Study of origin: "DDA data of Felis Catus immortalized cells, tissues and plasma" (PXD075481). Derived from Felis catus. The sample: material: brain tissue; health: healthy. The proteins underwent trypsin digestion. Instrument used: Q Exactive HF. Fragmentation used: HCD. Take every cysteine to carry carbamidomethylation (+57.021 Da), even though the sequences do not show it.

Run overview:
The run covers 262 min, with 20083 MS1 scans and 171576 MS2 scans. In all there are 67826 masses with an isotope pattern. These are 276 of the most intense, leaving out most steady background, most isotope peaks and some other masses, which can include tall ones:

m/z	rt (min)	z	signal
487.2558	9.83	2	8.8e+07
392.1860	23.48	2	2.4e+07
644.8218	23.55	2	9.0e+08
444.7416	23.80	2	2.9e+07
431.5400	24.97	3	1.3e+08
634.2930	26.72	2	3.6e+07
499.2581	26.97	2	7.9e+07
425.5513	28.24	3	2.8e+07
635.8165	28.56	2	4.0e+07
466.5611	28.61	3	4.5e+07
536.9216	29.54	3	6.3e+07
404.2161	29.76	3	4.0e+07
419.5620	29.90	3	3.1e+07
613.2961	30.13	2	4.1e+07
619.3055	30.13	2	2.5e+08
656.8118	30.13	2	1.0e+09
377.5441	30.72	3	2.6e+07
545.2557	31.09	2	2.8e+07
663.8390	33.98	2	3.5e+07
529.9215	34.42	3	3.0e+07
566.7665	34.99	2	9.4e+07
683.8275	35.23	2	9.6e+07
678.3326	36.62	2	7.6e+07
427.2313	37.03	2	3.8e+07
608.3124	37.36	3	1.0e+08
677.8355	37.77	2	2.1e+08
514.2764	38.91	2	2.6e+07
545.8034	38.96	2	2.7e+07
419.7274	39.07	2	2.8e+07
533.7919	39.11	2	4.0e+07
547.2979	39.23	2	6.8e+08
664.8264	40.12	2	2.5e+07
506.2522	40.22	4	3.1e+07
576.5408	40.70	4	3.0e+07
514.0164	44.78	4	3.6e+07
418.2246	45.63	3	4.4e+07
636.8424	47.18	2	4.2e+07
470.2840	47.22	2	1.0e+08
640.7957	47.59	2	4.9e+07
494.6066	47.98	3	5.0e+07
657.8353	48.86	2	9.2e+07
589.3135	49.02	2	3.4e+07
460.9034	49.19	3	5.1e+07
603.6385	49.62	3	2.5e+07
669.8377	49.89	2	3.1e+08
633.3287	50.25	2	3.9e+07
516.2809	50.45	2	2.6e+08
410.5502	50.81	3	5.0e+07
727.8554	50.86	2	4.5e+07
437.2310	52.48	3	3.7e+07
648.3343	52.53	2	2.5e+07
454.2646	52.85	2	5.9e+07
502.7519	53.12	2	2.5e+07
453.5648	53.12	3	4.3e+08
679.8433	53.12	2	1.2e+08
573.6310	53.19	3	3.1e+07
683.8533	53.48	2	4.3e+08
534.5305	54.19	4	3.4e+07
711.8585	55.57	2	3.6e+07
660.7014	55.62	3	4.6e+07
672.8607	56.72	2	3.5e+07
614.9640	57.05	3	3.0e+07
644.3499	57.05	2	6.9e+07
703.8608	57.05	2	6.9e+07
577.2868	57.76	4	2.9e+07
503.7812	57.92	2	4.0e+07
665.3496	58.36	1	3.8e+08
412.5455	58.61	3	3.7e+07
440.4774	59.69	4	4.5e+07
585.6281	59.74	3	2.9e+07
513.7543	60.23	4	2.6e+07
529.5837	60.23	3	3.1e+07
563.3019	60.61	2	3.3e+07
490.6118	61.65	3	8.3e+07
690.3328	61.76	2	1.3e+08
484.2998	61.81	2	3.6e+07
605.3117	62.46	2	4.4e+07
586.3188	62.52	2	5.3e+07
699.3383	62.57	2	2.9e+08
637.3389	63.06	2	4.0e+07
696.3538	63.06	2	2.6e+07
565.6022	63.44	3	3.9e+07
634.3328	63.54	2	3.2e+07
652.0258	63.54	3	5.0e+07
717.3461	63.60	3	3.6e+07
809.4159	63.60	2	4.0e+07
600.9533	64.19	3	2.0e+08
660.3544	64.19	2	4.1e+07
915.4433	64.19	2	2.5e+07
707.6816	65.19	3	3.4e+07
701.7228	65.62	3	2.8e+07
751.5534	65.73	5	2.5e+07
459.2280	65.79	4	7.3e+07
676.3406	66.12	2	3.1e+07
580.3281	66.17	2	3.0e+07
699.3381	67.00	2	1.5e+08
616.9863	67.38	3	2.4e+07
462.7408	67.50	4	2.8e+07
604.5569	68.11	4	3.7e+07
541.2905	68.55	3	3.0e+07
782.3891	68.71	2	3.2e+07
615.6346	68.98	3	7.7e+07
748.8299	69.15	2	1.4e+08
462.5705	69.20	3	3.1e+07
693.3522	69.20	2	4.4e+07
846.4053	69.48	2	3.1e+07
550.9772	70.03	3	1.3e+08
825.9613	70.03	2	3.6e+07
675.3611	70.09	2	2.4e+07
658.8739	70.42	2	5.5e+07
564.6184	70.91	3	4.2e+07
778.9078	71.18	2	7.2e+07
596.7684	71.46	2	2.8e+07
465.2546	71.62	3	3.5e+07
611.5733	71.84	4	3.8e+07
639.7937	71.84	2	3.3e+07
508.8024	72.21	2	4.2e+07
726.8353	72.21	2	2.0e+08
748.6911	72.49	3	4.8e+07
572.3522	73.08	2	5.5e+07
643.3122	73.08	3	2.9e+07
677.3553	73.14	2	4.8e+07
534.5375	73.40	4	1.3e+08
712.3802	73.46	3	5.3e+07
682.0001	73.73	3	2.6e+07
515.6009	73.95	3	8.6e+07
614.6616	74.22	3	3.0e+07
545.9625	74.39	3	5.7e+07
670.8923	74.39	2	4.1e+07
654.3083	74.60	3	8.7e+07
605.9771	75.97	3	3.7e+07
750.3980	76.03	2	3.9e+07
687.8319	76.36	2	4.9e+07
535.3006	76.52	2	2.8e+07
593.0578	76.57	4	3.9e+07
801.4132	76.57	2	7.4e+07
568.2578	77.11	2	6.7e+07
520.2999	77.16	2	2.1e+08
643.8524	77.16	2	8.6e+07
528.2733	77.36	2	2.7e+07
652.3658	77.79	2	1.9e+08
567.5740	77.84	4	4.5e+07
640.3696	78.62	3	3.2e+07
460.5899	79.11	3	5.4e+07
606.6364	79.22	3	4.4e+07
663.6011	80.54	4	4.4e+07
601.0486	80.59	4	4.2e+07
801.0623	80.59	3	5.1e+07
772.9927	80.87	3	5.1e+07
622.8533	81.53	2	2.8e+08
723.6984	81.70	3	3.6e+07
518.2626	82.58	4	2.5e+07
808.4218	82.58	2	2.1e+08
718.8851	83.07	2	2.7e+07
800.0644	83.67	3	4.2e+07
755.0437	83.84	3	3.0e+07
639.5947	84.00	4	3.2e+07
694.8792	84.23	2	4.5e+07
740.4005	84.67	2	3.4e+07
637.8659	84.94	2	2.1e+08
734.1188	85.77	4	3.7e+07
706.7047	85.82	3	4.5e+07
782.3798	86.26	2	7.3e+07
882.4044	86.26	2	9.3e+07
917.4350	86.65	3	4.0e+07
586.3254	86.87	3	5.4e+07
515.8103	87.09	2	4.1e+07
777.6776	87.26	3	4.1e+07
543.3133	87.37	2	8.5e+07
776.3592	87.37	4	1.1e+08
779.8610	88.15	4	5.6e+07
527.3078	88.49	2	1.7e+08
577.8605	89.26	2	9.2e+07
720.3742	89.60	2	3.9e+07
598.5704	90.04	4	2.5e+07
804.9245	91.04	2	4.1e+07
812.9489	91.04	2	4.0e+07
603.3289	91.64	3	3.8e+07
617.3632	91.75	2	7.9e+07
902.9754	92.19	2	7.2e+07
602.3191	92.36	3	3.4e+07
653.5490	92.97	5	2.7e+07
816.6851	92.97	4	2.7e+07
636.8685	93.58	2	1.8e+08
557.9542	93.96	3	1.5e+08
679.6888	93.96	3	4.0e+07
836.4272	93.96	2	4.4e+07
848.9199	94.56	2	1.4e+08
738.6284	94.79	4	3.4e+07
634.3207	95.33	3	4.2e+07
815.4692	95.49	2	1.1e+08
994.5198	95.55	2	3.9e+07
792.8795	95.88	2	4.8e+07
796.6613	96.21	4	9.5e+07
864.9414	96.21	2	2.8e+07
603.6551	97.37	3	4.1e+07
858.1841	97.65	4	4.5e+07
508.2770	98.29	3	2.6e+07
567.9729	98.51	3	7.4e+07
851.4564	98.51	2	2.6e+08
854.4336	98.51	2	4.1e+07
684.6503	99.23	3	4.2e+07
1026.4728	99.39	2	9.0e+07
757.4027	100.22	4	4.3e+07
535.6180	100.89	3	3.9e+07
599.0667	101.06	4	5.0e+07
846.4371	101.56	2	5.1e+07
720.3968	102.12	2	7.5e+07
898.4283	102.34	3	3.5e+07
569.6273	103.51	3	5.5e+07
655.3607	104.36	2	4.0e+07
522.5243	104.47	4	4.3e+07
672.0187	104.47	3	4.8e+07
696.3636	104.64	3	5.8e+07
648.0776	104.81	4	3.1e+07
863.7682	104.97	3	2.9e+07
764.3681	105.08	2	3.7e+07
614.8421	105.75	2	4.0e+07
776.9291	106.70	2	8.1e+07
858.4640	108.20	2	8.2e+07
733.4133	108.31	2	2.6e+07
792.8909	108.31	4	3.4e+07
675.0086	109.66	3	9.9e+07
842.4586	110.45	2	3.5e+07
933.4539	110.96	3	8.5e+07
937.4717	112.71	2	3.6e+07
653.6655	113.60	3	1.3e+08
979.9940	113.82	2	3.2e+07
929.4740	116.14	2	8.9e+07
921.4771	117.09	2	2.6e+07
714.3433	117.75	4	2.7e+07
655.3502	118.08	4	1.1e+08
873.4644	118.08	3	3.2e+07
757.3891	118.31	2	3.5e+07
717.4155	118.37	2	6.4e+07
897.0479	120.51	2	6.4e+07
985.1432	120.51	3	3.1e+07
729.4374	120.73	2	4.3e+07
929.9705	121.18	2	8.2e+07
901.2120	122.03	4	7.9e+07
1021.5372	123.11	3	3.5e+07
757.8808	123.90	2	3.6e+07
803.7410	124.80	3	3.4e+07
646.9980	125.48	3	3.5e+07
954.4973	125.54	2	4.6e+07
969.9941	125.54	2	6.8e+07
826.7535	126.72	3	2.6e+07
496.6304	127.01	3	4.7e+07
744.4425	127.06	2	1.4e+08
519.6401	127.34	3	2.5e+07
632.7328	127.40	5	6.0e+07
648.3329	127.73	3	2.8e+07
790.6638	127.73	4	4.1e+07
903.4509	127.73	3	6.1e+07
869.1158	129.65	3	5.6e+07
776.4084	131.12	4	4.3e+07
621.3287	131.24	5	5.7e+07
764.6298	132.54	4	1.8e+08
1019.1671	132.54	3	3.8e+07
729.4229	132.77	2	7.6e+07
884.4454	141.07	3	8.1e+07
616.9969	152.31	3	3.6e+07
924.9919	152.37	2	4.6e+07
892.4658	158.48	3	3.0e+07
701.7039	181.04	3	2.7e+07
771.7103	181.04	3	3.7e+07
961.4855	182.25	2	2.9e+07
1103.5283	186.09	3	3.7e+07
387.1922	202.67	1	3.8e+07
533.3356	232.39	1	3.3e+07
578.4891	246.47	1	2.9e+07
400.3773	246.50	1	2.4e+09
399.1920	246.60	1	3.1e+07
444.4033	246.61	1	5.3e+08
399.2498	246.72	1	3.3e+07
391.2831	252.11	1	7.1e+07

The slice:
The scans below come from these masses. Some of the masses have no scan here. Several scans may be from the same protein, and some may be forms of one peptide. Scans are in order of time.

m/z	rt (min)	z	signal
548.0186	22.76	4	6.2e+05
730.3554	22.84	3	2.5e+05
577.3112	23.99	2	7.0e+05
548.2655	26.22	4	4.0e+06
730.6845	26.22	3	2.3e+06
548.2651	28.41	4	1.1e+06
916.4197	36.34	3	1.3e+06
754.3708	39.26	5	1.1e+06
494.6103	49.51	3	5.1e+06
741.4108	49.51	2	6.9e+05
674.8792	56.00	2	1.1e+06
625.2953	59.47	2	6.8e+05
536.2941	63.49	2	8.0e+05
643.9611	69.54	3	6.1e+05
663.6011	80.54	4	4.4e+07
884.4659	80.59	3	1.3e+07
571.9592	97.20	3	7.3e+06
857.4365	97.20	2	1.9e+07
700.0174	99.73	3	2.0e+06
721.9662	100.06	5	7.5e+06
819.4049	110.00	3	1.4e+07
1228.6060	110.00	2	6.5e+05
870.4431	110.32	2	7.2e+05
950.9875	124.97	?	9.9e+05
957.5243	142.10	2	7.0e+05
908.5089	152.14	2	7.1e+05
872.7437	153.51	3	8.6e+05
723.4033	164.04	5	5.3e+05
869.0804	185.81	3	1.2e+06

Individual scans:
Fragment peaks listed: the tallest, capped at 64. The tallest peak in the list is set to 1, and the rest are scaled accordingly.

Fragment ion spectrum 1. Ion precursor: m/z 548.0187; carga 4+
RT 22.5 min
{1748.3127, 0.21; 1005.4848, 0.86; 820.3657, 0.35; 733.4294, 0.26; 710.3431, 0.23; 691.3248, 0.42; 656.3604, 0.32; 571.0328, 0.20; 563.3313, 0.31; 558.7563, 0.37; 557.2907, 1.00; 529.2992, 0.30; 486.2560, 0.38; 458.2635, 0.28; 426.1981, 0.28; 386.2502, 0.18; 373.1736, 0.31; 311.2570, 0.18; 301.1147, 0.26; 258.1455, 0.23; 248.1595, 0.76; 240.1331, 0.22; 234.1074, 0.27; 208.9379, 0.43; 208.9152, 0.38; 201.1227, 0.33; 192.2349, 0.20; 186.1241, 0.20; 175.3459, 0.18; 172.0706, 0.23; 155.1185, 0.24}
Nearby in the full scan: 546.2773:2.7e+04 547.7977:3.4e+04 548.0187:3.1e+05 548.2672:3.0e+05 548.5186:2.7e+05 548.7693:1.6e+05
Possible sequences:
- KEDIAVNGEVEGKEGEQETK	firm, 99%
Source protein: Neurofilament medium polypeptide (NEFM, A0ABI7YX24)
Assignments: 172.0706 (internal NG); 186.1241 (internal GK); 240.1331 (b2-H2O+); 248.1595 (y2+); 258.1455 (b2+); 301.1147 (internal NGE); 373.1736 (b3+); 458.2635 (a4+); 486.2560 (b4+); 529.2992 (a5+); 557.2907 (b5+); 558.7563 (y10-H2O++); 656.3604 (b6+); 691.3248 (y6+); 710.3431 (y13++); 820.3657 (y7+); 1005.4848 (y9+)

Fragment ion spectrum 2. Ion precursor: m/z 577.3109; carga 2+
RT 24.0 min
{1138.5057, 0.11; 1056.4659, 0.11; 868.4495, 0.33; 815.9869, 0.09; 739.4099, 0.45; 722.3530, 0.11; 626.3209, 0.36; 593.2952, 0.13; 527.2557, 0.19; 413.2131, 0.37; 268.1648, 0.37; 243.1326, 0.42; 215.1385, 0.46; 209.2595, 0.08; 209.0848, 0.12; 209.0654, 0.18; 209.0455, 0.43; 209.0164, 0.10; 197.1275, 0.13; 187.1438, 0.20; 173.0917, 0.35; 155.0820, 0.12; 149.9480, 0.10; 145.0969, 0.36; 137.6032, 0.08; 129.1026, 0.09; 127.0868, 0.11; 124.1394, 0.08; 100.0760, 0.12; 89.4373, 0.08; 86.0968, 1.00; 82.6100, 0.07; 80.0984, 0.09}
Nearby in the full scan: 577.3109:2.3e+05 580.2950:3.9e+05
Possible sequences:
- ATLELVNHEK	firm, 99%
Source protein: Neurofilament medium polypeptide (NEFM, A0ABI7YX24)
Assignments: 86.0968 (L/I immonium); 129.1026 (y1-H2O+); 145.0969 (a2+); 155.0820 (b2-H2O+); 173.0917 (b2+); 187.1438 (internal TL-CO); 197.1275 (internal TL-H2O); 215.1385 (internal TL); 243.1326 (internal LE); 268.1648 (b3-H2O+); 413.2131 (y3+); 527.2557 (y4+); 626.3209 (y5+); 739.4099 (y6+); 868.4495 (y7+)

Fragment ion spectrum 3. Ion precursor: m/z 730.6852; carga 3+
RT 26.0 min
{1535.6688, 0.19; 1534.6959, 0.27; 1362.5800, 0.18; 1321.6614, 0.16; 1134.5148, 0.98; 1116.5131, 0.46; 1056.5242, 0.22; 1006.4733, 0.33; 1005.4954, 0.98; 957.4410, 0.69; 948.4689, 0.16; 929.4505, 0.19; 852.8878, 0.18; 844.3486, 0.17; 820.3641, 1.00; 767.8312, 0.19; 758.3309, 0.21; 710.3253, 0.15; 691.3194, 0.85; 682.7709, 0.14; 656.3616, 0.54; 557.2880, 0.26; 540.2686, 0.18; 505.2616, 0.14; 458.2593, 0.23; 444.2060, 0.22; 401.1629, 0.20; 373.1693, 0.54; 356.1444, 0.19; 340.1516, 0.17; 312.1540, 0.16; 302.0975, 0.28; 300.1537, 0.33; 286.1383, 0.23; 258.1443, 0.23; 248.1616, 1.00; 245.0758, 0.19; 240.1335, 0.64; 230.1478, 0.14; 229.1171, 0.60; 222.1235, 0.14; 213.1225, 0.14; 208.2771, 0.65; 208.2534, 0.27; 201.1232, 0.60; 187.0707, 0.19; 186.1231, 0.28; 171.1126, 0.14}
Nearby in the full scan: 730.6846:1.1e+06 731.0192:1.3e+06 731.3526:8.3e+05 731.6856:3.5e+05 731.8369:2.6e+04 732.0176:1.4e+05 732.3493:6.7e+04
Compared with scan 1, the neutral mass is about 0.99 Da heavier. The peaks in common include that scan's b2+, b3+, b5+, b6+, y2+, y6+, y7+ and y9+.
Possible sequences:
- KEDIAVN[Deamidated]GEVEGKEGEQETK	firm, 98%
Source protein: Neurofilament medium polypeptide (NEFM, A0ABI7YX24)
Assignments: 171.1126 (internal AV); 186.1231 (internal GK); 187.0707 (internal GE); 201.1232 (internal DI-CO); 229.1171 (internal DI); 230.1478 (a2+); 240.1335 (b2-H2O+); 245.0758 (internal ED); 248.1616 (y2+); 258.1443 (b2+); 286.1383 (internal AVN[Deamidated]); 300.1537 (internal DIA); 302.0975 (internal N[Deamidated]GE); 356.1444 (b3-NH3+); 373.1693 (b3+); 401.1629 (internal VN[Deamidated]GE); 444.2060 (internal EGKE); 505.2616 (y4+); 540.2686 (b5-NH3+); 557.2880 (b5+); 656.3616 (b6+); 691.3194 (y6+); 710.3253 (y13++); 820.3641 (y7+); 852.8878 (y16++); 929.4505 (a9+); 948.4689 (y8+); 957.4410 (b9+); 1005.4954 (y9+); 1056.5242 (b10+); 1116.5131 (y10-H2O+); 1134.5148 (y10+); 1534.6959 (y14+)

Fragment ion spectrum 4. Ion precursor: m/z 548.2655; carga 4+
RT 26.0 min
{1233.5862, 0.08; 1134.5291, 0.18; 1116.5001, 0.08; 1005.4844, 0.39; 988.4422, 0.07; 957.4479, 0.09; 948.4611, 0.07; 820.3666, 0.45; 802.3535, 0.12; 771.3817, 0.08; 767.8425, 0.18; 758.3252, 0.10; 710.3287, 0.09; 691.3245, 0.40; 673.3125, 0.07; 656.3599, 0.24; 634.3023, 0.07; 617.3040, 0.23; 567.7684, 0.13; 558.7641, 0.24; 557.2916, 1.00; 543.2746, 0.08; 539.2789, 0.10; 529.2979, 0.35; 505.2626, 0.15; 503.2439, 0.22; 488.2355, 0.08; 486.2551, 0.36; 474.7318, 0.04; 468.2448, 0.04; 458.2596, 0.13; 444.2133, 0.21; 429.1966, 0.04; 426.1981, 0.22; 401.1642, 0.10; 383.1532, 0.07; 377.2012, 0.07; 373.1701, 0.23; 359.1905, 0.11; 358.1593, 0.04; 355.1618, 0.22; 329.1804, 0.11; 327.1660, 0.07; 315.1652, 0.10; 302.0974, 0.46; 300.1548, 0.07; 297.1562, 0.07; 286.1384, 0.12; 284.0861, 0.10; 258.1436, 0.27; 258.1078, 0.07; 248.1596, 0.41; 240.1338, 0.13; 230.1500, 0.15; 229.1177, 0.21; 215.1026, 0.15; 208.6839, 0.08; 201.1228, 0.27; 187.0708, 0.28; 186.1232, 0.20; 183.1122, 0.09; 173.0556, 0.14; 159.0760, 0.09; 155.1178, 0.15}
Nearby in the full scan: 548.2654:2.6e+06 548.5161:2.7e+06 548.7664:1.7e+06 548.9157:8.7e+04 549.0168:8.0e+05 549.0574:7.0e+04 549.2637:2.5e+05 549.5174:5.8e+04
The same neutral mass as scan 3, at another charge and at about the same time. Shared peaks include scan 3's y2+, y4+, y6+, y7+, y8+, y9+, y10+ and y13++.
Possible sequences:
- KEDIAVN[Deamidated]GEVEGKEGEQETK	firm, 99%
Source protein: Neurofilament medium polypeptide (NEFM, A0ABI7YX24)
Assignments: 159.0760 (internal GE-CO); 173.0556 (internal N[Deamidated]G); 186.1232 (internal GK); 187.0708 (internal GE); 201.1228 (internal DI-CO); 215.1026 (internal VN[Deamidated]); 229.1177 (internal DI); 230.1500 (a2+); 240.1338 (b2-H2O+); 248.1596 (y2+); 258.1078 (internal EQ); 258.1436 (b2+); 284.0861 (internal N[Deamidated]GE-H2O); 286.1384 (internal AVN[Deamidated]); 297.1562 (internal EGK-H2O); 300.1548 (internal DIA); 302.0974 (internal N[Deamidated]GE); 315.1652 (internal EGK); 355.1618 (b3-H2O+); 358.1593 (internal EDI); 359.1905 (y3-H2O+); 373.1701 (b3+); 377.2012 (y3+); 401.1642 (internal VN[Deamidated]GE); 429.1966 (internal EDIA); 458.2596 (a4+); 468.2448 (b4-H2O+); 474.7318 (y8++); 486.2551 (b4+); 488.2355 (y4-NH3+); 503.2439 (y9++); 505.2626 (y4+); 529.2979 (a5+); 539.2789 (b5-H2O+); 557.2916 (b5+); 558.7641 (y10-H2O++); 567.7684 (y10++); 617.3040 (y11++); 634.3023 (y5+); 656.3599 (b6+); 673.3125 (y6-H2O+); 691.3245 (y6+); 710.3287 (y13++); 767.8425 (y14++); 771.3817 (b7+); 802.3535 (y7-H2O+); 820.3666 (y7+); 948.4611 (y8+); 957.4479 (b9+); 1005.4844 (y9+); 1134.5291 (y10+); 1233.5862 (y11+)

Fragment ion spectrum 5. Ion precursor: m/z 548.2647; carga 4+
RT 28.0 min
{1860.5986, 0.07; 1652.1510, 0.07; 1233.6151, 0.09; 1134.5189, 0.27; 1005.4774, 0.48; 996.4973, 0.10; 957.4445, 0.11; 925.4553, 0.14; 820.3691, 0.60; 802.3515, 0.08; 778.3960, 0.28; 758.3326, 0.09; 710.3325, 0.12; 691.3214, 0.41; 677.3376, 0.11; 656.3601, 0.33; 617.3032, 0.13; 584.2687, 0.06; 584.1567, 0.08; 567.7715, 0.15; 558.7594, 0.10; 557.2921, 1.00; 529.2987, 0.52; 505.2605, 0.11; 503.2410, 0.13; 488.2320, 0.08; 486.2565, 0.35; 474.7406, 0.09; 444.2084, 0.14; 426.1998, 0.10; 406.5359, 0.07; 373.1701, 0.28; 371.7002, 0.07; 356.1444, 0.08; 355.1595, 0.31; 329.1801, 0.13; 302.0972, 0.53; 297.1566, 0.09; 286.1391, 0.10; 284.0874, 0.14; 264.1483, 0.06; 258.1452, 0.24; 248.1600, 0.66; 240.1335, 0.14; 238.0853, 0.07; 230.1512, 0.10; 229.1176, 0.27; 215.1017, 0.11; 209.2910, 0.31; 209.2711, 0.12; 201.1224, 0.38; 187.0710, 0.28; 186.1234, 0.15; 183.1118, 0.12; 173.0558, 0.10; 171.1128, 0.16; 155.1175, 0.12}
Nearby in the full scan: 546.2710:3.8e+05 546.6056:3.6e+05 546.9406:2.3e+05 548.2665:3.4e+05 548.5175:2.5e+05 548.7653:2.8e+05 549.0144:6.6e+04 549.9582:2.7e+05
Same precursor as scan 4, but 2 min later. The peaks in common include that scan's y7+, y8++, y9+, y9++, y10+, y10++, y11++ and y13++.
Possible sequences:
- KEDIAVN[Deamidated]GEVEGKEGEQETK	good, 85%
Source protein: Neurofilament medium polypeptide (NEFM, A0ABI7YX24)
Assignments: 171.1128 (internal AV); 173.0558 (internal N[Deamidated]G); 186.1234 (internal GK); 187.0710 (internal GE); 201.1224 (internal DI-CO); 215.1017 (internal VN[Deamidated]); 229.1176 (internal DI); 230.1512 (a2+); 240.1335 (b2-H2O+); 248.1600 (y2+); 258.1452 (b2+); 284.0874 (internal N[Deamidated]GE-H2O); 286.1391 (internal AVN[Deamidated]); 302.0972 (internal N[Deamidated]GE); 355.1595 (b3-H2O+); 356.1444 (b3-NH3+); 373.1701 (b3+); 444.2084 (internal EGKE); 474.7406 (y8++); 486.2565 (b4+); 488.2320 (y4-NH3+); 503.2410 (y9++); 505.2605 (y4+); 529.2987 (a5+); 557.2921 (b5+); 558.7594 (y10-H2O++); 567.7715 (y10++); 584.2687 (b11-H2O++); 617.3032 (y11++); 656.3601 (b6+); 677.3376 (b13-NH3++); 691.3214 (y6+); 710.3325 (y13++); 802.3515 (y7-H2O+); 820.3691 (y7+); 957.4445 (b9+); 1005.4774 (y9+); 1134.5189 (y10+); 1233.6151 (y11+)

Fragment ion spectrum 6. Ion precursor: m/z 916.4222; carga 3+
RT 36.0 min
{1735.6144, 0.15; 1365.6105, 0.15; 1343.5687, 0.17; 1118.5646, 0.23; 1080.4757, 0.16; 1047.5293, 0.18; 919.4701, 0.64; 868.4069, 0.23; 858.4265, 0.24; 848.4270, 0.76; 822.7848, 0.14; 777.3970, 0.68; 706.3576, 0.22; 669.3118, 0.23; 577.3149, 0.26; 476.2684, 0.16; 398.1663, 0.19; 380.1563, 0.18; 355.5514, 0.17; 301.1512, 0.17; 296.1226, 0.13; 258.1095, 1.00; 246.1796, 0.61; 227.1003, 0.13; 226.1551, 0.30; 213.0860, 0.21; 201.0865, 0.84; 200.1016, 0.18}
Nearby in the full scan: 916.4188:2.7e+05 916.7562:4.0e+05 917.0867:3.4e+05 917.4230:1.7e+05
Possible sequences:
- AEGAGTEEEGTPKENEAQAAAETTEVK	good, 90%
Source protein: Brain abundant membrane attached signal protein 1 (BASP1, A0ABI7YMM6)
Assignments: 200.1016 (internal AQ); 201.0865 (b2+); 226.1551 (internal PK); 246.1796 (y2+); 258.1095 (b3+); 476.2684 (y4+); 577.3149 (y5+); 706.3576 (y6+); 777.3970 (y7+); 848.4270 (y8+); 858.4265 (y16++); 919.4701 (y9+); 1047.5293 (y10+); 1118.5646 (y11+)

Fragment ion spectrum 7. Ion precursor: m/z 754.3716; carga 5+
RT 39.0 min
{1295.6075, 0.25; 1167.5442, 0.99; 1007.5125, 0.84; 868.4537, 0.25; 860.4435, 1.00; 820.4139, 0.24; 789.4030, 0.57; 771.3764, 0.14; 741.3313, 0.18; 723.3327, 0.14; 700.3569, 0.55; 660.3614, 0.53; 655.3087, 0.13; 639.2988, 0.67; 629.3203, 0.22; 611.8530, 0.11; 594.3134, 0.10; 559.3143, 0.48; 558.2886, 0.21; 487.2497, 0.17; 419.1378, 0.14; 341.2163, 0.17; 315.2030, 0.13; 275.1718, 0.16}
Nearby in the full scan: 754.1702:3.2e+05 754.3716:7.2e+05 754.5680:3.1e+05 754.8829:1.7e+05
Possible sequences:
- EDAPKAEPEQTEAAAEGKPEPPKAAEPEPAAAAGDAPK with an M+2 precursor	tentative, 60%
Source protein: Brain abundant membrane attached signal protein 1 (BASP1, A0ABI7YMM6), if the peptide is right
Assignments: 315.2030 (y3+); 487.2497 (y5+); 558.2886 (y6+); 629.3203 (y7+); 639.2988 (y14-NH3++); 700.3569 (y8+); 723.3327 (b7-H2O+); 741.3313 (b7+); 868.4537 (y10+)

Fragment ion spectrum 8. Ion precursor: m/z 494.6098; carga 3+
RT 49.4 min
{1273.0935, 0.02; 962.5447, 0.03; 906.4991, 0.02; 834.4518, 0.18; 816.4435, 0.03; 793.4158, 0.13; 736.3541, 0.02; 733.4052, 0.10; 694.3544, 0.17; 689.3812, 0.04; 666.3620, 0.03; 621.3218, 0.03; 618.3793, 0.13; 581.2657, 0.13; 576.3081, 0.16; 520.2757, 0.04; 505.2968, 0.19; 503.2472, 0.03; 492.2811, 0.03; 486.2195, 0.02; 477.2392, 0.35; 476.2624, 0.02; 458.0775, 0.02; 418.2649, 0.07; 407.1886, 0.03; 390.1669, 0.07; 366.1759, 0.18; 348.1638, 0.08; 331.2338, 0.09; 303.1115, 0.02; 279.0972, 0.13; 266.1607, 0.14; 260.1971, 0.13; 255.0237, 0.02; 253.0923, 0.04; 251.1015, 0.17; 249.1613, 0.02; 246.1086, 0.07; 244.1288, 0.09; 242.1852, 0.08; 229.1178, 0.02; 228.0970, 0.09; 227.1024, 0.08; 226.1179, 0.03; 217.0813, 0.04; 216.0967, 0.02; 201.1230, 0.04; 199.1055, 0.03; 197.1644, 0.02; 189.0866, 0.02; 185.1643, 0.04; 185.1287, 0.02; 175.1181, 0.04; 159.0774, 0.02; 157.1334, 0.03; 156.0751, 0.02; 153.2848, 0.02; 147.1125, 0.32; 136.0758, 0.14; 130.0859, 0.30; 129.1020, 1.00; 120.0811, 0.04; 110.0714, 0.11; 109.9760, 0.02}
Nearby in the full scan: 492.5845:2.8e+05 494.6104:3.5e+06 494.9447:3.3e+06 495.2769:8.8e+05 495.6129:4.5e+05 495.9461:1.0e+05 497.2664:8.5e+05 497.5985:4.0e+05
Possible sequences:
- KDYLKTDISSALK	firm, 99%
Source protein: Neurofilament medium polypeptide (NEFM, A0ABI7YX24)
Assignments: 129.1020 (y1-H2O+); 130.0859 (y1-NH3+); 136.0758 (Y immonium); 147.1125 (y1+); 201.1230 (y4-NH3++); 226.1179 (b2-H2O+); 227.1024 (b2-NH3+); 228.0970 (internal SSA-H2O); 242.1852 (y2-H2O+); 244.1288 (b2+); 246.1086 (internal SSA); 260.1971 (y2+); 331.2338 (y3+); 390.1669 (b3-NH3+); 407.1886 (b3+); 418.2649 (y4+); 492.2811 (a4+); 503.2472 (b4-NH3+); 505.2968 (y5+); 520.2757 (b4+); 618.3793 (y6+); 733.4052 (y7+); 816.4435 (y8-H2O+); 834.4518 (y8+); 962.5447 (y9+)

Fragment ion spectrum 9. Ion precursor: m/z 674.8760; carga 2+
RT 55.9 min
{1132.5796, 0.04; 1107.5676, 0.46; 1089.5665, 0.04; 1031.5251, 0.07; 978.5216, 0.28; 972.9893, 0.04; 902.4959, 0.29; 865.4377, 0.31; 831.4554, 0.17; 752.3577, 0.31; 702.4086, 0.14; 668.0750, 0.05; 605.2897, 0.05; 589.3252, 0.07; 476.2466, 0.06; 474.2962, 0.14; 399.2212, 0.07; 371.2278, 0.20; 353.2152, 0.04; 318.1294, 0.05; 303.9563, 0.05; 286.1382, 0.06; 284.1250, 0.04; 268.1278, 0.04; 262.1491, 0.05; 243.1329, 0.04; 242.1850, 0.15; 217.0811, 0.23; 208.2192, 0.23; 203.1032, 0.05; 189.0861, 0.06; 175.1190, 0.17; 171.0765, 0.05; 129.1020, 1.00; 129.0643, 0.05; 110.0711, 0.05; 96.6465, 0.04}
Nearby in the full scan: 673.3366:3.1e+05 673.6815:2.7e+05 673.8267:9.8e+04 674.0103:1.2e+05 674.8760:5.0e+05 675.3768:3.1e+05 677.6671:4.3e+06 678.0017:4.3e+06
Possible sequences:
- LKELIFQ[Deamidated]ETAR	firm, 99%
Source protein: Mitogen-activated protein kinase (MAPK3, A0ABI7ZVT5)
Assignments: 175.1190 (y1+); 242.1850 (b2+); 353.2152 (b3-H2O+); 371.2278 (b3+); 476.2466 (y4+); 605.2897 (y5+); 752.3577 (y6+); 865.4377 (y7+); 978.5216 (y8+); 1089.5665 (y9-H2O+); 1107.5676 (y9+)

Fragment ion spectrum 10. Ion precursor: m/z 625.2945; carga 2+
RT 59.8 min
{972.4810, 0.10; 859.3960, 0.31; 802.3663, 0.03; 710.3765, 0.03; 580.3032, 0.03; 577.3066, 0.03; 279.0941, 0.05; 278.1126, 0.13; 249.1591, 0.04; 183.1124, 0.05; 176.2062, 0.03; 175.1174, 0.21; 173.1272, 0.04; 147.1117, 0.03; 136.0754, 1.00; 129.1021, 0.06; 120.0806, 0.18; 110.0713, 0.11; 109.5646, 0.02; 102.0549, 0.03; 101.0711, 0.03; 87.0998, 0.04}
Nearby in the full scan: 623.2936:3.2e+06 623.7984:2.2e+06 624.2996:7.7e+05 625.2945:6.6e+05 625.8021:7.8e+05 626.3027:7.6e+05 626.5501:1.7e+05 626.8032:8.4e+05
Possible sequences:
- GGYIGSTYFER	fair, 80%
Source protein: Ubiquitin conjugating enzyme E2 M (UBE2M, A0ABI8APN5), if the peptide is right
Assignments: 102.0549 (E immonium); 120.0806 (F immonium); 136.0754 (Y immonium); 175.1174 (y1+); 278.1126 (b3+); 802.3663 (y6+); 859.3960 (y7+); 972.4810 (y8+)

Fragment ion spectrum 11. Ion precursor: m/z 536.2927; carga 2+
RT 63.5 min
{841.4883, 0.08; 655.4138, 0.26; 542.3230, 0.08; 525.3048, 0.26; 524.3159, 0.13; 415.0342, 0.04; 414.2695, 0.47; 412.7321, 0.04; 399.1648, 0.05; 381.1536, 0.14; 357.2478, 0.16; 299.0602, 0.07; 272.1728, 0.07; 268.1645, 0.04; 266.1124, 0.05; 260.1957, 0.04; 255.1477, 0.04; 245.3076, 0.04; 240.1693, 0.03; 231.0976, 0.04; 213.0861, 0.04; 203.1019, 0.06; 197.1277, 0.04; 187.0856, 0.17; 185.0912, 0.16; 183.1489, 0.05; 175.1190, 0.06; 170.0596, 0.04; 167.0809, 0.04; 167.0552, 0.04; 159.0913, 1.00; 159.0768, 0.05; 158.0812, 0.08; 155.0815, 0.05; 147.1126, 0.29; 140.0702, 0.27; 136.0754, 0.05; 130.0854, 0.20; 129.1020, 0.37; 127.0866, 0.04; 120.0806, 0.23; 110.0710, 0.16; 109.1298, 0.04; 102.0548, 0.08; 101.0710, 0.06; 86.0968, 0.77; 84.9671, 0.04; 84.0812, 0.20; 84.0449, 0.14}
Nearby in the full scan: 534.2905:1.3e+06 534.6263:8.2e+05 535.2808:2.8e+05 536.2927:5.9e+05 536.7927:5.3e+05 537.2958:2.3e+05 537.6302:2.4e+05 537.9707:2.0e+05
Possible sequences:
- ETWLQGPLK	firm, 99%
Source protein: glutathione transferase (GSTP1, A0ABI7Z468)
Assignments: 84.0449 (E-H2O immonium); 84.0812 (K-NH3 immonium); 86.0968 (L/I immonium); 101.0710 (Q immonium); 102.0548 (a1+); 127.0866 (internal GP-CO); 129.1020 (y1-H2O+); 130.0854 (y1-NH3+); 147.1126 (y1+); 155.0815 (internal GP); 159.0913 (W immonium); 203.1019 (a2+); 213.0861 (b2-H2O+); 231.0976 (b2+); 260.1957 (y2+); 268.1645 (internal GPL); 357.2478 (y3+); 399.1648 (b3-H2O+); 412.7321 (y7-NH3++); 414.2695 (y4+); 525.3048 (y5-NH3+); 542.3230 (y5+); 655.4138 (y6+); 841.4883 (y7+)

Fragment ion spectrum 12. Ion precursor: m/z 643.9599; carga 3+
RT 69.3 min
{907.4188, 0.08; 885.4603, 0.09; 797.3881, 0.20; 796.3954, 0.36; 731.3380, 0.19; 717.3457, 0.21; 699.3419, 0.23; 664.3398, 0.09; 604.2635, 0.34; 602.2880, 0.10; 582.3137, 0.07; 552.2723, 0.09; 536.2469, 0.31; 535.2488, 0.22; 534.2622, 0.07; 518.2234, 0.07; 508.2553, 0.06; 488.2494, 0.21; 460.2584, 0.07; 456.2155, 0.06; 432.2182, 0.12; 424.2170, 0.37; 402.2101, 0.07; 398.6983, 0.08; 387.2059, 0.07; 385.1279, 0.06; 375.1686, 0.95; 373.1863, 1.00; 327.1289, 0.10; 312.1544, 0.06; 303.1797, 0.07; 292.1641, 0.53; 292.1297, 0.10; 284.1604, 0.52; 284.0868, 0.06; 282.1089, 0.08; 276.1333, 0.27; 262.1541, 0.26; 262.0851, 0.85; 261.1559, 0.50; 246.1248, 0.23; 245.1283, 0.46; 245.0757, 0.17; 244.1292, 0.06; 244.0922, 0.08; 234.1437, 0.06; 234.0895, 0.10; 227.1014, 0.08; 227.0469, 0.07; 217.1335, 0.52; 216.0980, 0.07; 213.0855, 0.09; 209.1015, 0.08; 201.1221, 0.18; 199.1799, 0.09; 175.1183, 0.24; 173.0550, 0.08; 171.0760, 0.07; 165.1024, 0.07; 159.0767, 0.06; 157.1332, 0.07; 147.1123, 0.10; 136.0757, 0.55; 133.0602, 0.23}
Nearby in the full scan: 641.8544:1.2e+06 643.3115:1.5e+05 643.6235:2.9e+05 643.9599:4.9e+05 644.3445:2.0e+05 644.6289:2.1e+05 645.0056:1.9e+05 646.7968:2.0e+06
Possible sequences: no peptide assigned

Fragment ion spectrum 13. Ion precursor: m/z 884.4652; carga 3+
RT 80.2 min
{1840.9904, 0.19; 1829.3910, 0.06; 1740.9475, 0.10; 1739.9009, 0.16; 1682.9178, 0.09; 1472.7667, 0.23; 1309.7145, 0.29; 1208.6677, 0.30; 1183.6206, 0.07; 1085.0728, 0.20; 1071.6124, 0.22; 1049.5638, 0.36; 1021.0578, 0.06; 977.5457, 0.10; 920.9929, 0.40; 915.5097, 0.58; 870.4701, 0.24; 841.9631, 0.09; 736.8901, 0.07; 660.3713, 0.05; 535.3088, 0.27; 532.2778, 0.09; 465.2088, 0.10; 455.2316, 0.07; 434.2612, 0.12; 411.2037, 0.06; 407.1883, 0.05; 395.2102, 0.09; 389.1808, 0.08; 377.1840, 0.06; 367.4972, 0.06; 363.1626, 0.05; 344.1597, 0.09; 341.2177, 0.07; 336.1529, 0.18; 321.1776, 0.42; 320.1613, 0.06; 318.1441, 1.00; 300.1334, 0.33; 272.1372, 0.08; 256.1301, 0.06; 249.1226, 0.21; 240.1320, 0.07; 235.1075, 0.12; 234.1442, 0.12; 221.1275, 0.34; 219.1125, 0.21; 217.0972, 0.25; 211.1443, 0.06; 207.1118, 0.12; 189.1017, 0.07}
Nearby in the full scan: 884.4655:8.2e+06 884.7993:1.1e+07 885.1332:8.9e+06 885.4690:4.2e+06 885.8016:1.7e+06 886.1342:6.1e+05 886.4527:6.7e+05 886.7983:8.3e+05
Possible sequences:
- FSTFAGSITGPLYTHRPPSVTISSK	firm, 99%
Source protein: Neurofilament medium polypeptide (NEFM, A0ABI7YX24)
Assignments: 207.1118 (a2+); 211.1443 (internal PL); 217.0972 (b2-H2O+); 219.1125 (internal FA); 221.1275 (internal TF-CO); 234.1442 (y2+); 235.1075 (b2+); 249.1226 (internal TF); 256.1301 (internal TGP); 318.1441 (b3-H2O+); 320.1613 (internal TFA); 321.1776 (y3+); 336.1529 (b3+); 363.1626 (internal FAGS); 377.1840 (internal TFAG); 407.1883 (internal STFA); 434.2612 (y4+); 465.2088 (b4-H2O+); 535.3088 (y5+); 736.8901 (y13++); 841.9631 (y15++); 870.4701 (y16++); 915.5097 (y9+); 920.9929 (y17++); 977.5457 (y18++); 1021.0578 (y19++); 1049.5638 (y20++); 1071.6124 (y10+); 1085.0728 (y21++); 1208.6677 (y11+); 1309.7145 (y12+); 1472.7667 (y13+); 1682.9178 (y15+); 1840.9904 (y17+)

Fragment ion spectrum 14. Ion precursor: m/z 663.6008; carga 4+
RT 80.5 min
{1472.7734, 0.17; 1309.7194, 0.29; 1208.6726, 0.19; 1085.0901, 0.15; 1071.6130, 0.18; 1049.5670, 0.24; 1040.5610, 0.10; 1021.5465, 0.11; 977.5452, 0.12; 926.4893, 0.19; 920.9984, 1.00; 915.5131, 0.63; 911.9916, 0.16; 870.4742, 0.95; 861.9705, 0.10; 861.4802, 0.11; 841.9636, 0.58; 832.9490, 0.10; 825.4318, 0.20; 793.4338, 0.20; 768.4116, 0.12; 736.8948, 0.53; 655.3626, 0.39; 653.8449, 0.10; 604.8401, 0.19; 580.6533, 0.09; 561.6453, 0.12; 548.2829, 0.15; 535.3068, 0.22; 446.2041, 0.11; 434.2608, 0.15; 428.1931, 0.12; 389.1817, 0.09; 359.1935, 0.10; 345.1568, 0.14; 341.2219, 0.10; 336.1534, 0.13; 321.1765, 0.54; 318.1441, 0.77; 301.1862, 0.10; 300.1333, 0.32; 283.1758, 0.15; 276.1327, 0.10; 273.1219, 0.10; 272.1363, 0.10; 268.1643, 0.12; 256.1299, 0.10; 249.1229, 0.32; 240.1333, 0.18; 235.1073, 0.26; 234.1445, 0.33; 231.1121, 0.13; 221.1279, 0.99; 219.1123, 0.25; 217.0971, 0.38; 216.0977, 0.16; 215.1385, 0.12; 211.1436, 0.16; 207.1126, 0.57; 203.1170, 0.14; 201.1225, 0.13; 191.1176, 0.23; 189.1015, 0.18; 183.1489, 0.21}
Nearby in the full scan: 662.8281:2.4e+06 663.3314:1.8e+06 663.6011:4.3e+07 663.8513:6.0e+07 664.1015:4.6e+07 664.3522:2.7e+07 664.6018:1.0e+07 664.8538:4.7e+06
The same neutral mass as scan 13, in a different charge state and at about the same time. The peaks in common include that scan's y13+, y13++, y15++, y16++, y17++, y18++, y20++ and y21++.
Possible sequences:
- FSTFAGSITGPLYTHRPPSVTISSK	firm, 99%
Source protein: Neurofilament medium polypeptide (NEFM, A0ABI7YX24)
Assignments: 183.1489 (internal PL-CO); 191.1176 (internal FA-CO); 201.1225 (internal SI); 207.1126 (a2+); 211.1436 (internal PL); 215.1385 (internal IT); 216.0977 (internal AGS); 217.0971 (b2-H2O+); 219.1123 (internal FA); 221.1279 (internal TF-CO); 231.1121 (internal TF-H2O); 234.1445 (y2+); 235.1073 (b2+); 249.1229 (internal TF); 256.1299 (internal TGP); 268.1643 (internal GPL); 276.1327 (internal FAG); 318.1441 (b3-H2O+); 321.1765 (y3+); 336.1534 (b3+); 359.1935 (internal GSIT); 434.2608 (y4+); 535.3068 (y5+); 561.6453 (y15+++); 580.6533 (y16+++); 604.8401 (y11++); 655.3626 (y12++); 736.8948 (y13++); 768.4116 (internal PLYTHR); 793.4338 (y14++); 841.9636 (y15++); 870.4742 (y16++); 911.9916 (y17-H2O++); 915.5131 (y9+); 920.9984 (y17++); 977.5452 (y18++); 1040.5610 (y20-H2O++); 1049.5670 (y20++); 1071.6130 (y10+); 1085.0901 (y21++); 1208.6726 (y11+); 1309.7194 (y12+); 1472.7734 (y13+)

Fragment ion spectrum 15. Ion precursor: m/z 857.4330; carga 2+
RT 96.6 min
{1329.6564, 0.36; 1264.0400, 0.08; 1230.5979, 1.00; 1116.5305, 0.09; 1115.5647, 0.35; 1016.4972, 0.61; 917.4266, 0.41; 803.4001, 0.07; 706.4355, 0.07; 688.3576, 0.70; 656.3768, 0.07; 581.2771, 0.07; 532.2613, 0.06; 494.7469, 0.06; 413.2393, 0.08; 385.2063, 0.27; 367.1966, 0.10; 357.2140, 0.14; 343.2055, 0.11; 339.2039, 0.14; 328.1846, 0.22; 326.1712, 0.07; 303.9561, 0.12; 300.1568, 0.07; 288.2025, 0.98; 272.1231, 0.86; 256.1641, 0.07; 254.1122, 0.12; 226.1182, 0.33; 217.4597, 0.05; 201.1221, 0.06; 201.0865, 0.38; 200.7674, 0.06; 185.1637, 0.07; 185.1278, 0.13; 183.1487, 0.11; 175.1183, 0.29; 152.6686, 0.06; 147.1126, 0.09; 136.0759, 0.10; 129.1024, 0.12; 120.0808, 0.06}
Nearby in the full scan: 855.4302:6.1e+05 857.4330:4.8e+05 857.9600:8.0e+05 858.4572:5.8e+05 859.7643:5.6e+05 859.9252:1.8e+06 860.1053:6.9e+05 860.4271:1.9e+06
Possible sequences:
- EAALVDVVNDGVEDLR	firm, 99%
Source protein: glutathione transferase (GSTP1, A0ABI7Z468)
Assignments: 175.1183 (y1+); 185.1278 (internal AL); 201.0865 (b2+); 254.1122 (b3-H2O+); 256.1641 (internal AAL); 272.1231 (b3+); 288.2025 (y2+); 328.1846 (internal LVD); 357.2140 (a4+); 367.1966 (b4-H2O+); 385.2063 (b4+); 413.2393 (internal VDVV); 688.3576 (y6+); 917.4266 (y8+); 1016.4972 (y9+); 1115.5647 (y10+); 1230.5979 (y11+); 1329.6564 (y12+)

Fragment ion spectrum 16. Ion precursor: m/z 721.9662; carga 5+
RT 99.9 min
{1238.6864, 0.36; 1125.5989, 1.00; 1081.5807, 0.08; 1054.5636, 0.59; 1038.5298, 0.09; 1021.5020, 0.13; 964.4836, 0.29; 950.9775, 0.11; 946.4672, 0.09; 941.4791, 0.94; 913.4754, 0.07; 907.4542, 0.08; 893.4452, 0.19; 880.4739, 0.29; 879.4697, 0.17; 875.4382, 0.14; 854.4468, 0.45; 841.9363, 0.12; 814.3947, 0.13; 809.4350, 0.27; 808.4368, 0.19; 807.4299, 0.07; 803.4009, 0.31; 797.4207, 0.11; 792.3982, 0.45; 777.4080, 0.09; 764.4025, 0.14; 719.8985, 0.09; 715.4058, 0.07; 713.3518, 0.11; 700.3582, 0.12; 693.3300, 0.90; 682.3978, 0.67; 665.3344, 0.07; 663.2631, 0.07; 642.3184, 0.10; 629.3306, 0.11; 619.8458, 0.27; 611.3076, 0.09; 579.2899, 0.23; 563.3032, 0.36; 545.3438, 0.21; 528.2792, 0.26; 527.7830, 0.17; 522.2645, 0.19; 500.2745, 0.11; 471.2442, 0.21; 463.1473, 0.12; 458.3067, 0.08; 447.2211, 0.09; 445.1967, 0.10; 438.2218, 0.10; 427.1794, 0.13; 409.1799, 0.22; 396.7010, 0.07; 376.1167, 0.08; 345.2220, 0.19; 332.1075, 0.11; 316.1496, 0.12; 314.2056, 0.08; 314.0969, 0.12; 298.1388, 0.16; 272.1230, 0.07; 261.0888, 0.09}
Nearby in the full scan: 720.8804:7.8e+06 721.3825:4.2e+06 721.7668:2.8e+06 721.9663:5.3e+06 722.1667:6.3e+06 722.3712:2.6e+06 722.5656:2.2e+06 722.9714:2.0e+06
Possible sequences:
- HVGDLGNVTAGKDGVANVSMEDSLIALSGDHSIIGR with an M+1 precursor	firm, 98%
Source protein: Superoxide dismutase [Cu-Zn] (A0ABI7XFM9)
Assignments: 261.0888 (internal ME); 272.1230 (internal VGD); 298.1388 (internal DSL-H2O); 314.0969 (internal EDS-H2O); 314.2056 (internal SLI); 316.1496 (internal DSL); 332.1075 (internal EDS); 345.2220 (y3+); 376.1167 (internal MED); 396.7010 (b8++); 409.1799 (b4+); 438.2218 (b9-H2O++); 447.2211 (b9++); 458.3067 (y4+); 463.1473 (internal SMED); 471.2442 (y9++); 522.2645 (b5+); 527.7830 (y10++); 545.3438 (y5+); 563.3032 (y11++); 579.2899 (b6+); 619.8458 (y12++); 665.3344 (a7+); 682.3978 (y6+); 693.3300 (b7+); 719.8985 (y14++); 764.4025 (a8+); 777.4080 (y15++); 792.3982 (b8+); 797.4207 (y7+); 803.4009 (b17++); 841.9363 (y16++); 854.4468 (y8+); 875.4382 (b9-H2O+); 893.4452 (b9+); 907.4542 (y17++); 941.4791 (y9+); 946.4672 (b10-H2O+); 950.9775 (y18++); 964.4836 (b10+); 1021.5020 (b11+); 1054.5636 (y10+); 1125.5989 (y11+); 1238.6864 (y12+)

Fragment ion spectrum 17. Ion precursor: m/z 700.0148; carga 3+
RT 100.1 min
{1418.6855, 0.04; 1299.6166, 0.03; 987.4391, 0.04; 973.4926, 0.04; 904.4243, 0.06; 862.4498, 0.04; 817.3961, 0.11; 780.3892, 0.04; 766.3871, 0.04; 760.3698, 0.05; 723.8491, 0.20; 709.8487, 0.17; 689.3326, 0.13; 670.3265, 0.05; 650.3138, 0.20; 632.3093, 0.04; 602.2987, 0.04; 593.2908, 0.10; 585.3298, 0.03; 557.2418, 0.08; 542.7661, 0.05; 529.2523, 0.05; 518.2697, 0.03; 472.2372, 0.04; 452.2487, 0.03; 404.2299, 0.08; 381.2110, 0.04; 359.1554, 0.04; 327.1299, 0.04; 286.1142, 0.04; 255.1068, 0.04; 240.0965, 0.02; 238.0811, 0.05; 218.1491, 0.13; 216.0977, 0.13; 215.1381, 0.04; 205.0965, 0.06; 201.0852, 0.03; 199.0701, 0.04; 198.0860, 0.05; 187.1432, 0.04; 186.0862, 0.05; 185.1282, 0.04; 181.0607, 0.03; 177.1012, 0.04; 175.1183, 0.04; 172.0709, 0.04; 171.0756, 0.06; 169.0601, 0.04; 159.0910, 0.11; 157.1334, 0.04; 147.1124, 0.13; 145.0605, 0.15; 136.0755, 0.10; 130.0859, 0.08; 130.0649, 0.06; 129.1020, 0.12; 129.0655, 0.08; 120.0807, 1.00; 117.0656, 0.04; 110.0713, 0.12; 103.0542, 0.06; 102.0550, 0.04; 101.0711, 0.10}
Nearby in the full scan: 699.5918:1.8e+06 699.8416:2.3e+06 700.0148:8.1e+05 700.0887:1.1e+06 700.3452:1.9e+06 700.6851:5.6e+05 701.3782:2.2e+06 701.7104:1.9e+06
Possible sequences:
- ITEQLIEAVNSGDFEAYAK	good, 90%
Source protein: calcium/calmodulin-dependent protein kinase (CAMK2B, A0ABI7XGT9)
Assignments: 101.0711 (Q immonium); 102.0550 (E immonium); 120.0807 (F immonium); 129.1020 (y1-H2O+); 130.0859 (y1-NH3+); 136.0755 (Y immonium); 147.1124 (y1+); 187.1432 (a2+); 215.1381 (b2+); 218.1491 (y2+); 359.1554 (internal TEQ); 381.2110 (y3+); 452.2487 (y4+); 472.2372 (b4+); 987.4391 (y9+)

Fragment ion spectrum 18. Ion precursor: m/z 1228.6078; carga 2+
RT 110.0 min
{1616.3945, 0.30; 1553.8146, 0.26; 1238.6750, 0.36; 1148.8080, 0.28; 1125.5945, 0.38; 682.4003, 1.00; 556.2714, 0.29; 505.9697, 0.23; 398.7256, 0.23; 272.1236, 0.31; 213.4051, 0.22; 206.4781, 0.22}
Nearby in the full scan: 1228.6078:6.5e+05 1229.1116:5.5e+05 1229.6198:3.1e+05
Possible sequences:
- DGVANVSMEDSLIALSGDHSIIGR	good, 90%
Source protein: Superoxide dismutase [Cu-Zn] (A0ABI7XFM9)
Assignments: 272.1236 (b3+); 556.2714 (b6+); 682.4003 (y6+); 1125.5945 (y11+); 1238.6750 (y12+); 1553.8146 (y15+)

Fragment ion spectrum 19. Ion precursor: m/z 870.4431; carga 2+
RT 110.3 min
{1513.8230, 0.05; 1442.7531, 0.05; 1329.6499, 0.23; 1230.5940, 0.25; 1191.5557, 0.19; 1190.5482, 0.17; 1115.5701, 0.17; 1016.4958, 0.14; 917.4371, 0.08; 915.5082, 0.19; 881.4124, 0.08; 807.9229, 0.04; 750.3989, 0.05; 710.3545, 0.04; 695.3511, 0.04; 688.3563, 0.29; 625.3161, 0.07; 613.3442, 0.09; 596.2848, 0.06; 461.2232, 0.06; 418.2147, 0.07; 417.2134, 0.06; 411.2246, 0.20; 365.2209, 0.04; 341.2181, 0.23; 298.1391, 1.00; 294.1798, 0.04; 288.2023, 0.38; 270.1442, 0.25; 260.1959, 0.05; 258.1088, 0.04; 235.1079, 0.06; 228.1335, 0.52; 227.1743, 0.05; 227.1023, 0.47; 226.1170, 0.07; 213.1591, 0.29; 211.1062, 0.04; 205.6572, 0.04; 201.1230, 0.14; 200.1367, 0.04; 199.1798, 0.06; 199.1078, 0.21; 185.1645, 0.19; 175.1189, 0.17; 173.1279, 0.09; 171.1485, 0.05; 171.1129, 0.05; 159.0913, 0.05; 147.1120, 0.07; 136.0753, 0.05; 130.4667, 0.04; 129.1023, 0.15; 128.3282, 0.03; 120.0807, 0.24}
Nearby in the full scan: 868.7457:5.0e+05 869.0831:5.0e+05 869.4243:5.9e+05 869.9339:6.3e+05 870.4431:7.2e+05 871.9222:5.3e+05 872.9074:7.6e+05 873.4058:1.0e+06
Against scan 15, the neutral mass is about 26.02 Da heavier. The peaks in common include that scan's y1+, y2+, y6+, y8+, y9+, y10+, y11+ and y12+. Moved by the same mass: scan 15's b2+ to 227.1023, b3+ to 298.1391, b4+ to 411.2246.
Possible sequences:
- [Delta:H(2)C(2)]-EAALVDVVNDGVEDLR	good, 90%
Source protein: glutathione transferase (GSTP1, A0ABI7Z468)
Assignments: 175.1189 (y1+); 185.1645 (internal LV-CO); 199.1078 (a2+); 213.1591 (internal LV); 227.1023 (b2+); 270.1442 (a3+); 288.2023 (y2+); 298.1391 (b3+); 411.2246 (b4+); 625.3161 (b6+); 688.3563 (y6+); 917.4371 (y8+); 1016.4958 (y9+); 1115.5701 (y10+); 1230.5940 (y11+); 1329.6499 (y12+); 1442.7531 (y13+)

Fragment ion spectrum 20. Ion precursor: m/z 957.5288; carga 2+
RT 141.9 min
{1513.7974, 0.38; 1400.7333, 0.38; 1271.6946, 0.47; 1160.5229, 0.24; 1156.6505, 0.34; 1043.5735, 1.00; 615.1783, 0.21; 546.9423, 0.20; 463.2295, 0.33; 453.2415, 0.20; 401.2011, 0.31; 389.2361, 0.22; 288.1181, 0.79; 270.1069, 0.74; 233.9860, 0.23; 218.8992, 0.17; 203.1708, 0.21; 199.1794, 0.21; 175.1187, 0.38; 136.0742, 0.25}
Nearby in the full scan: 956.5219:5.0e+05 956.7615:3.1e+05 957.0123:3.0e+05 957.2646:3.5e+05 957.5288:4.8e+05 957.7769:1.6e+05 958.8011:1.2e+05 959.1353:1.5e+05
Possible sequences:
- DTALLEDLGQASGLLLER	good, 90%
Source protein: Methyltransferase-like 26 (METTL26, A0ABI7WLE2)
Assignments: 175.1187 (y1+); 270.1069 (b3-H2O+); 288.1181 (b3+); 401.2011 (b4+); 1043.5735 (y10+); 1156.6505 (y11+); 1271.6946 (y12+); 1400.7333 (y13+); 1513.7974 (y14+)

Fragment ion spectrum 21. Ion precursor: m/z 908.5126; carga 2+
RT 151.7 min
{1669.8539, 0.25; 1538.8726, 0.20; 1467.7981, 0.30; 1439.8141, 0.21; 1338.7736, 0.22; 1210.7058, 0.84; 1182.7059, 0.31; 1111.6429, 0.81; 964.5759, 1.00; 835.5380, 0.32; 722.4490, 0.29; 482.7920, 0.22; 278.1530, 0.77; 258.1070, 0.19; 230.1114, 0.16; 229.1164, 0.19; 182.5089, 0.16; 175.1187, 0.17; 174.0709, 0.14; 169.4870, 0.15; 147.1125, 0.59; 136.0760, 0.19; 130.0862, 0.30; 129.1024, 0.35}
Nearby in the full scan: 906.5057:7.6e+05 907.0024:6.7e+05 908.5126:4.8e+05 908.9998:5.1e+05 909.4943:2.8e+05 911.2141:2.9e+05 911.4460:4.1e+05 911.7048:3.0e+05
Possible sequences:
- RLPLEILEFVQEAMK	firm, 99%
Source protein: 1-phosphatidylinositol 4,5-bisphosphate phosphodiesterase (PLCB1, A0ABI7X739)
Assignments: 129.1024 (y1-H2O+); 130.0862 (y1-NH3+); 147.1125 (y1+); 230.1114 (internal QE-CO); 258.1070 (internal QE); 278.1530 (y2+); 482.7920 (b8++); 722.4490 (b6+); 835.5380 (b7+); 964.5759 (b8+); 1111.6429 (b9+); 1210.7058 (b10+); 1338.7736 (b11+); 1439.8141 (a12+); 1467.7981 (b12+); 1538.8726 (b13+)

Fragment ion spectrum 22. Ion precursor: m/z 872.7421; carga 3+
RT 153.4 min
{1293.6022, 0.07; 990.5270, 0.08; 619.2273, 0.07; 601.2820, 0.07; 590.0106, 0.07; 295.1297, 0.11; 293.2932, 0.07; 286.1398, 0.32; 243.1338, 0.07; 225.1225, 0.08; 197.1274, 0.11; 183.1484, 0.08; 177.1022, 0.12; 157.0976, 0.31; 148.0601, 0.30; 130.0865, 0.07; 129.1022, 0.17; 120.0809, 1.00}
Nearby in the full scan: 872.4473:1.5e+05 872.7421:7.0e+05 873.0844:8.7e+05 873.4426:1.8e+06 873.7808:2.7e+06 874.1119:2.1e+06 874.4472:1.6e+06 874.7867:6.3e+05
Possible sequences:
- GVEIEGPLSAETNWEIAHMISGFE	tentative, 60%
Source protein: Proteasome subunit beta (PSMB4, A0ABI7Z798), if the peptide is right
Assignments: 120.0809 (F immonium); 129.1022 (a2+); 148.0601 (y1+); 157.0976 (b2+); 225.1225 (internal EI-H2O); 243.1338 (internal EI); 286.1398 (b3+); 295.1297 (y2+)

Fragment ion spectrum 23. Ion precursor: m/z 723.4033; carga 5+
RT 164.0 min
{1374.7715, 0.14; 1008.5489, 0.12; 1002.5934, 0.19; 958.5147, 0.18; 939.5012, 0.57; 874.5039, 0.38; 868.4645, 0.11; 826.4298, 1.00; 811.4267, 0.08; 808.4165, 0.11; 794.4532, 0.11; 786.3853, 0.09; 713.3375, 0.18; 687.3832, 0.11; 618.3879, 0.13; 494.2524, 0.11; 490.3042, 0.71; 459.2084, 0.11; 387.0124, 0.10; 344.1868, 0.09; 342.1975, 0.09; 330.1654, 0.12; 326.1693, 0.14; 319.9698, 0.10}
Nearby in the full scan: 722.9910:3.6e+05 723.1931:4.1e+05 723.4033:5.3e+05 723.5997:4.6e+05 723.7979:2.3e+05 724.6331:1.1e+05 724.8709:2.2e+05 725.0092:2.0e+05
Possible sequences:
- APAKTEDLIQSVLTEVEAQTIEELKQQKPFVK with an M+2 precursor	good, 85%
Source protein: 1-phosphatidylinositol 4,5-bisphosphate phosphodiesterase (PLCB1, A0ABI7X739)
Assignments: 342.1975 (internal DLI); 618.3879 (y5+); 687.3832 (y11++); 713.3375 (b7+); 794.4532 (y13++); 808.4165 (b8-H2O+); 874.5039 (y7+); 939.5012 (b9+); 958.5147 (y16++); 1002.5934 (y8+)

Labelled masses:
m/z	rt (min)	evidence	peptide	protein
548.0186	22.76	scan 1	KEDIAVNGEVEGKEGEQETK	NEFM
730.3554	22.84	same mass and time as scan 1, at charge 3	KEDIAVNGEVEGKEGEQETK	NEFM
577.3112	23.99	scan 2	ATLELVNHEK	NEFM
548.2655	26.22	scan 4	KEDIAVN[Deamidated]GEVEGKEGEQETK	NEFM
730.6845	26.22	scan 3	KEDIAVN[Deamidated]GEVEGKEGEQETK	NEFM
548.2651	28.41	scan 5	KEDIAVN[Deamidated]GEVEGKEGEQETK	NEFM
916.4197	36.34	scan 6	AEGAGTEEEGTPKENEAQAAAETTEVK	BASP1
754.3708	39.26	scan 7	EDAPKAEPEQTEAAAEGKPEPPKAAEPEPAAAAGDAPK with an M+2 precursor (uncertain)	BASP1, if the peptide is right
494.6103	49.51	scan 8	KDYLKTDISSALK	NEFM
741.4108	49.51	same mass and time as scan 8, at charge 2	KDYLKTDISSALK	NEFM
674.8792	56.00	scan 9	LKELIFQ[Deamidated]ETAR	MAPK3
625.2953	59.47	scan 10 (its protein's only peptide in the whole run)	GGYIGSTYFER (uncertain)	UBE2M, if the peptide is right (rests on one peptide)
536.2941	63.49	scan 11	ETWLQGPLK	GSTP1
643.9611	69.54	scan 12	no label	-
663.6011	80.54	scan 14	FSTFAGSITGPLYTHRPPSVTISSK	NEFM
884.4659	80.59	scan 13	FSTFAGSITGPLYTHRPPSVTISSK	NEFM
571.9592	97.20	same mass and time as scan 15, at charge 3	EAALVDVVNDGVEDLR	GSTP1
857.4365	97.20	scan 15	EAALVDVVNDGVEDLR	GSTP1
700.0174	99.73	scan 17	ITEQLIEAVNSGDFEAYAK	CAMK2B
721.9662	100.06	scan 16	HVGDLGNVTAGKDGVANVSMEDSLIALSGDHSIIGR with an M+1 precursor	Superoxide dismutase [Cu-Zn] (A0ABI7XFM9)
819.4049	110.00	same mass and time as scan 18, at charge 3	DGVANVSMEDSLIALSGDHSIIGR	Superoxide dismutase [Cu-Zn] (A0ABI7XFM9)
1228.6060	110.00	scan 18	DGVANVSMEDSLIALSGDHSIIGR	Superoxide dismutase [Cu-Zn] (A0ABI7XFM9)
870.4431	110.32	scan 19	[Delta:H(2)C(2)]-EAALVDVVNDGVEDLR	GSTP1
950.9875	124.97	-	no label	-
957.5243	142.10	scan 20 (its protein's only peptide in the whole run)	DTALLEDLGQASGLLLER	METTL26 (rests on one peptide)
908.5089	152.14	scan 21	RLPLEILEFVQEAMK	PLCB1
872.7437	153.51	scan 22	GVEIEGPLSAETNWEIAHMISGFE (uncertain)	PSMB4, if the peptide is right
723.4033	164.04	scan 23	APAKTEDLIQSVLTEVEAQTIEELKQQKPFVK with an M+2 precursor	PLCB1
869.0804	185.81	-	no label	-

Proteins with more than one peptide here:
- Scans 1, 2, 3, 4, 5, 8, 13 and 14: 4 peptides of Neurofilament medium polypeptide (NEFM, A0ABI7YX24). These scans cover residues 159-168, 259-271, 412-436 and 743-762 of its 861 residues.
- Scans 11, 15 and 19: 2 peptides of glutathione transferase (GSTP1, A0ABI7Z468). These scans cover residues 265-273 and 314-329 of its 438 residues.
- Scans 16 and 18: 2 peptides of Superoxide dismutase [Cu-Zn] (A0ABI7XFM9). These scans cover residues 95-130 of its 168 residues.
- Scans 21 and 23: 2 peptides of 1-phosphatidylinositol 4,5-bisphosphate phosphodiesterase (PLCB1, A0ABI7X739). These scans cover residues 890-921 and 1156-1170 of its 1216 residues.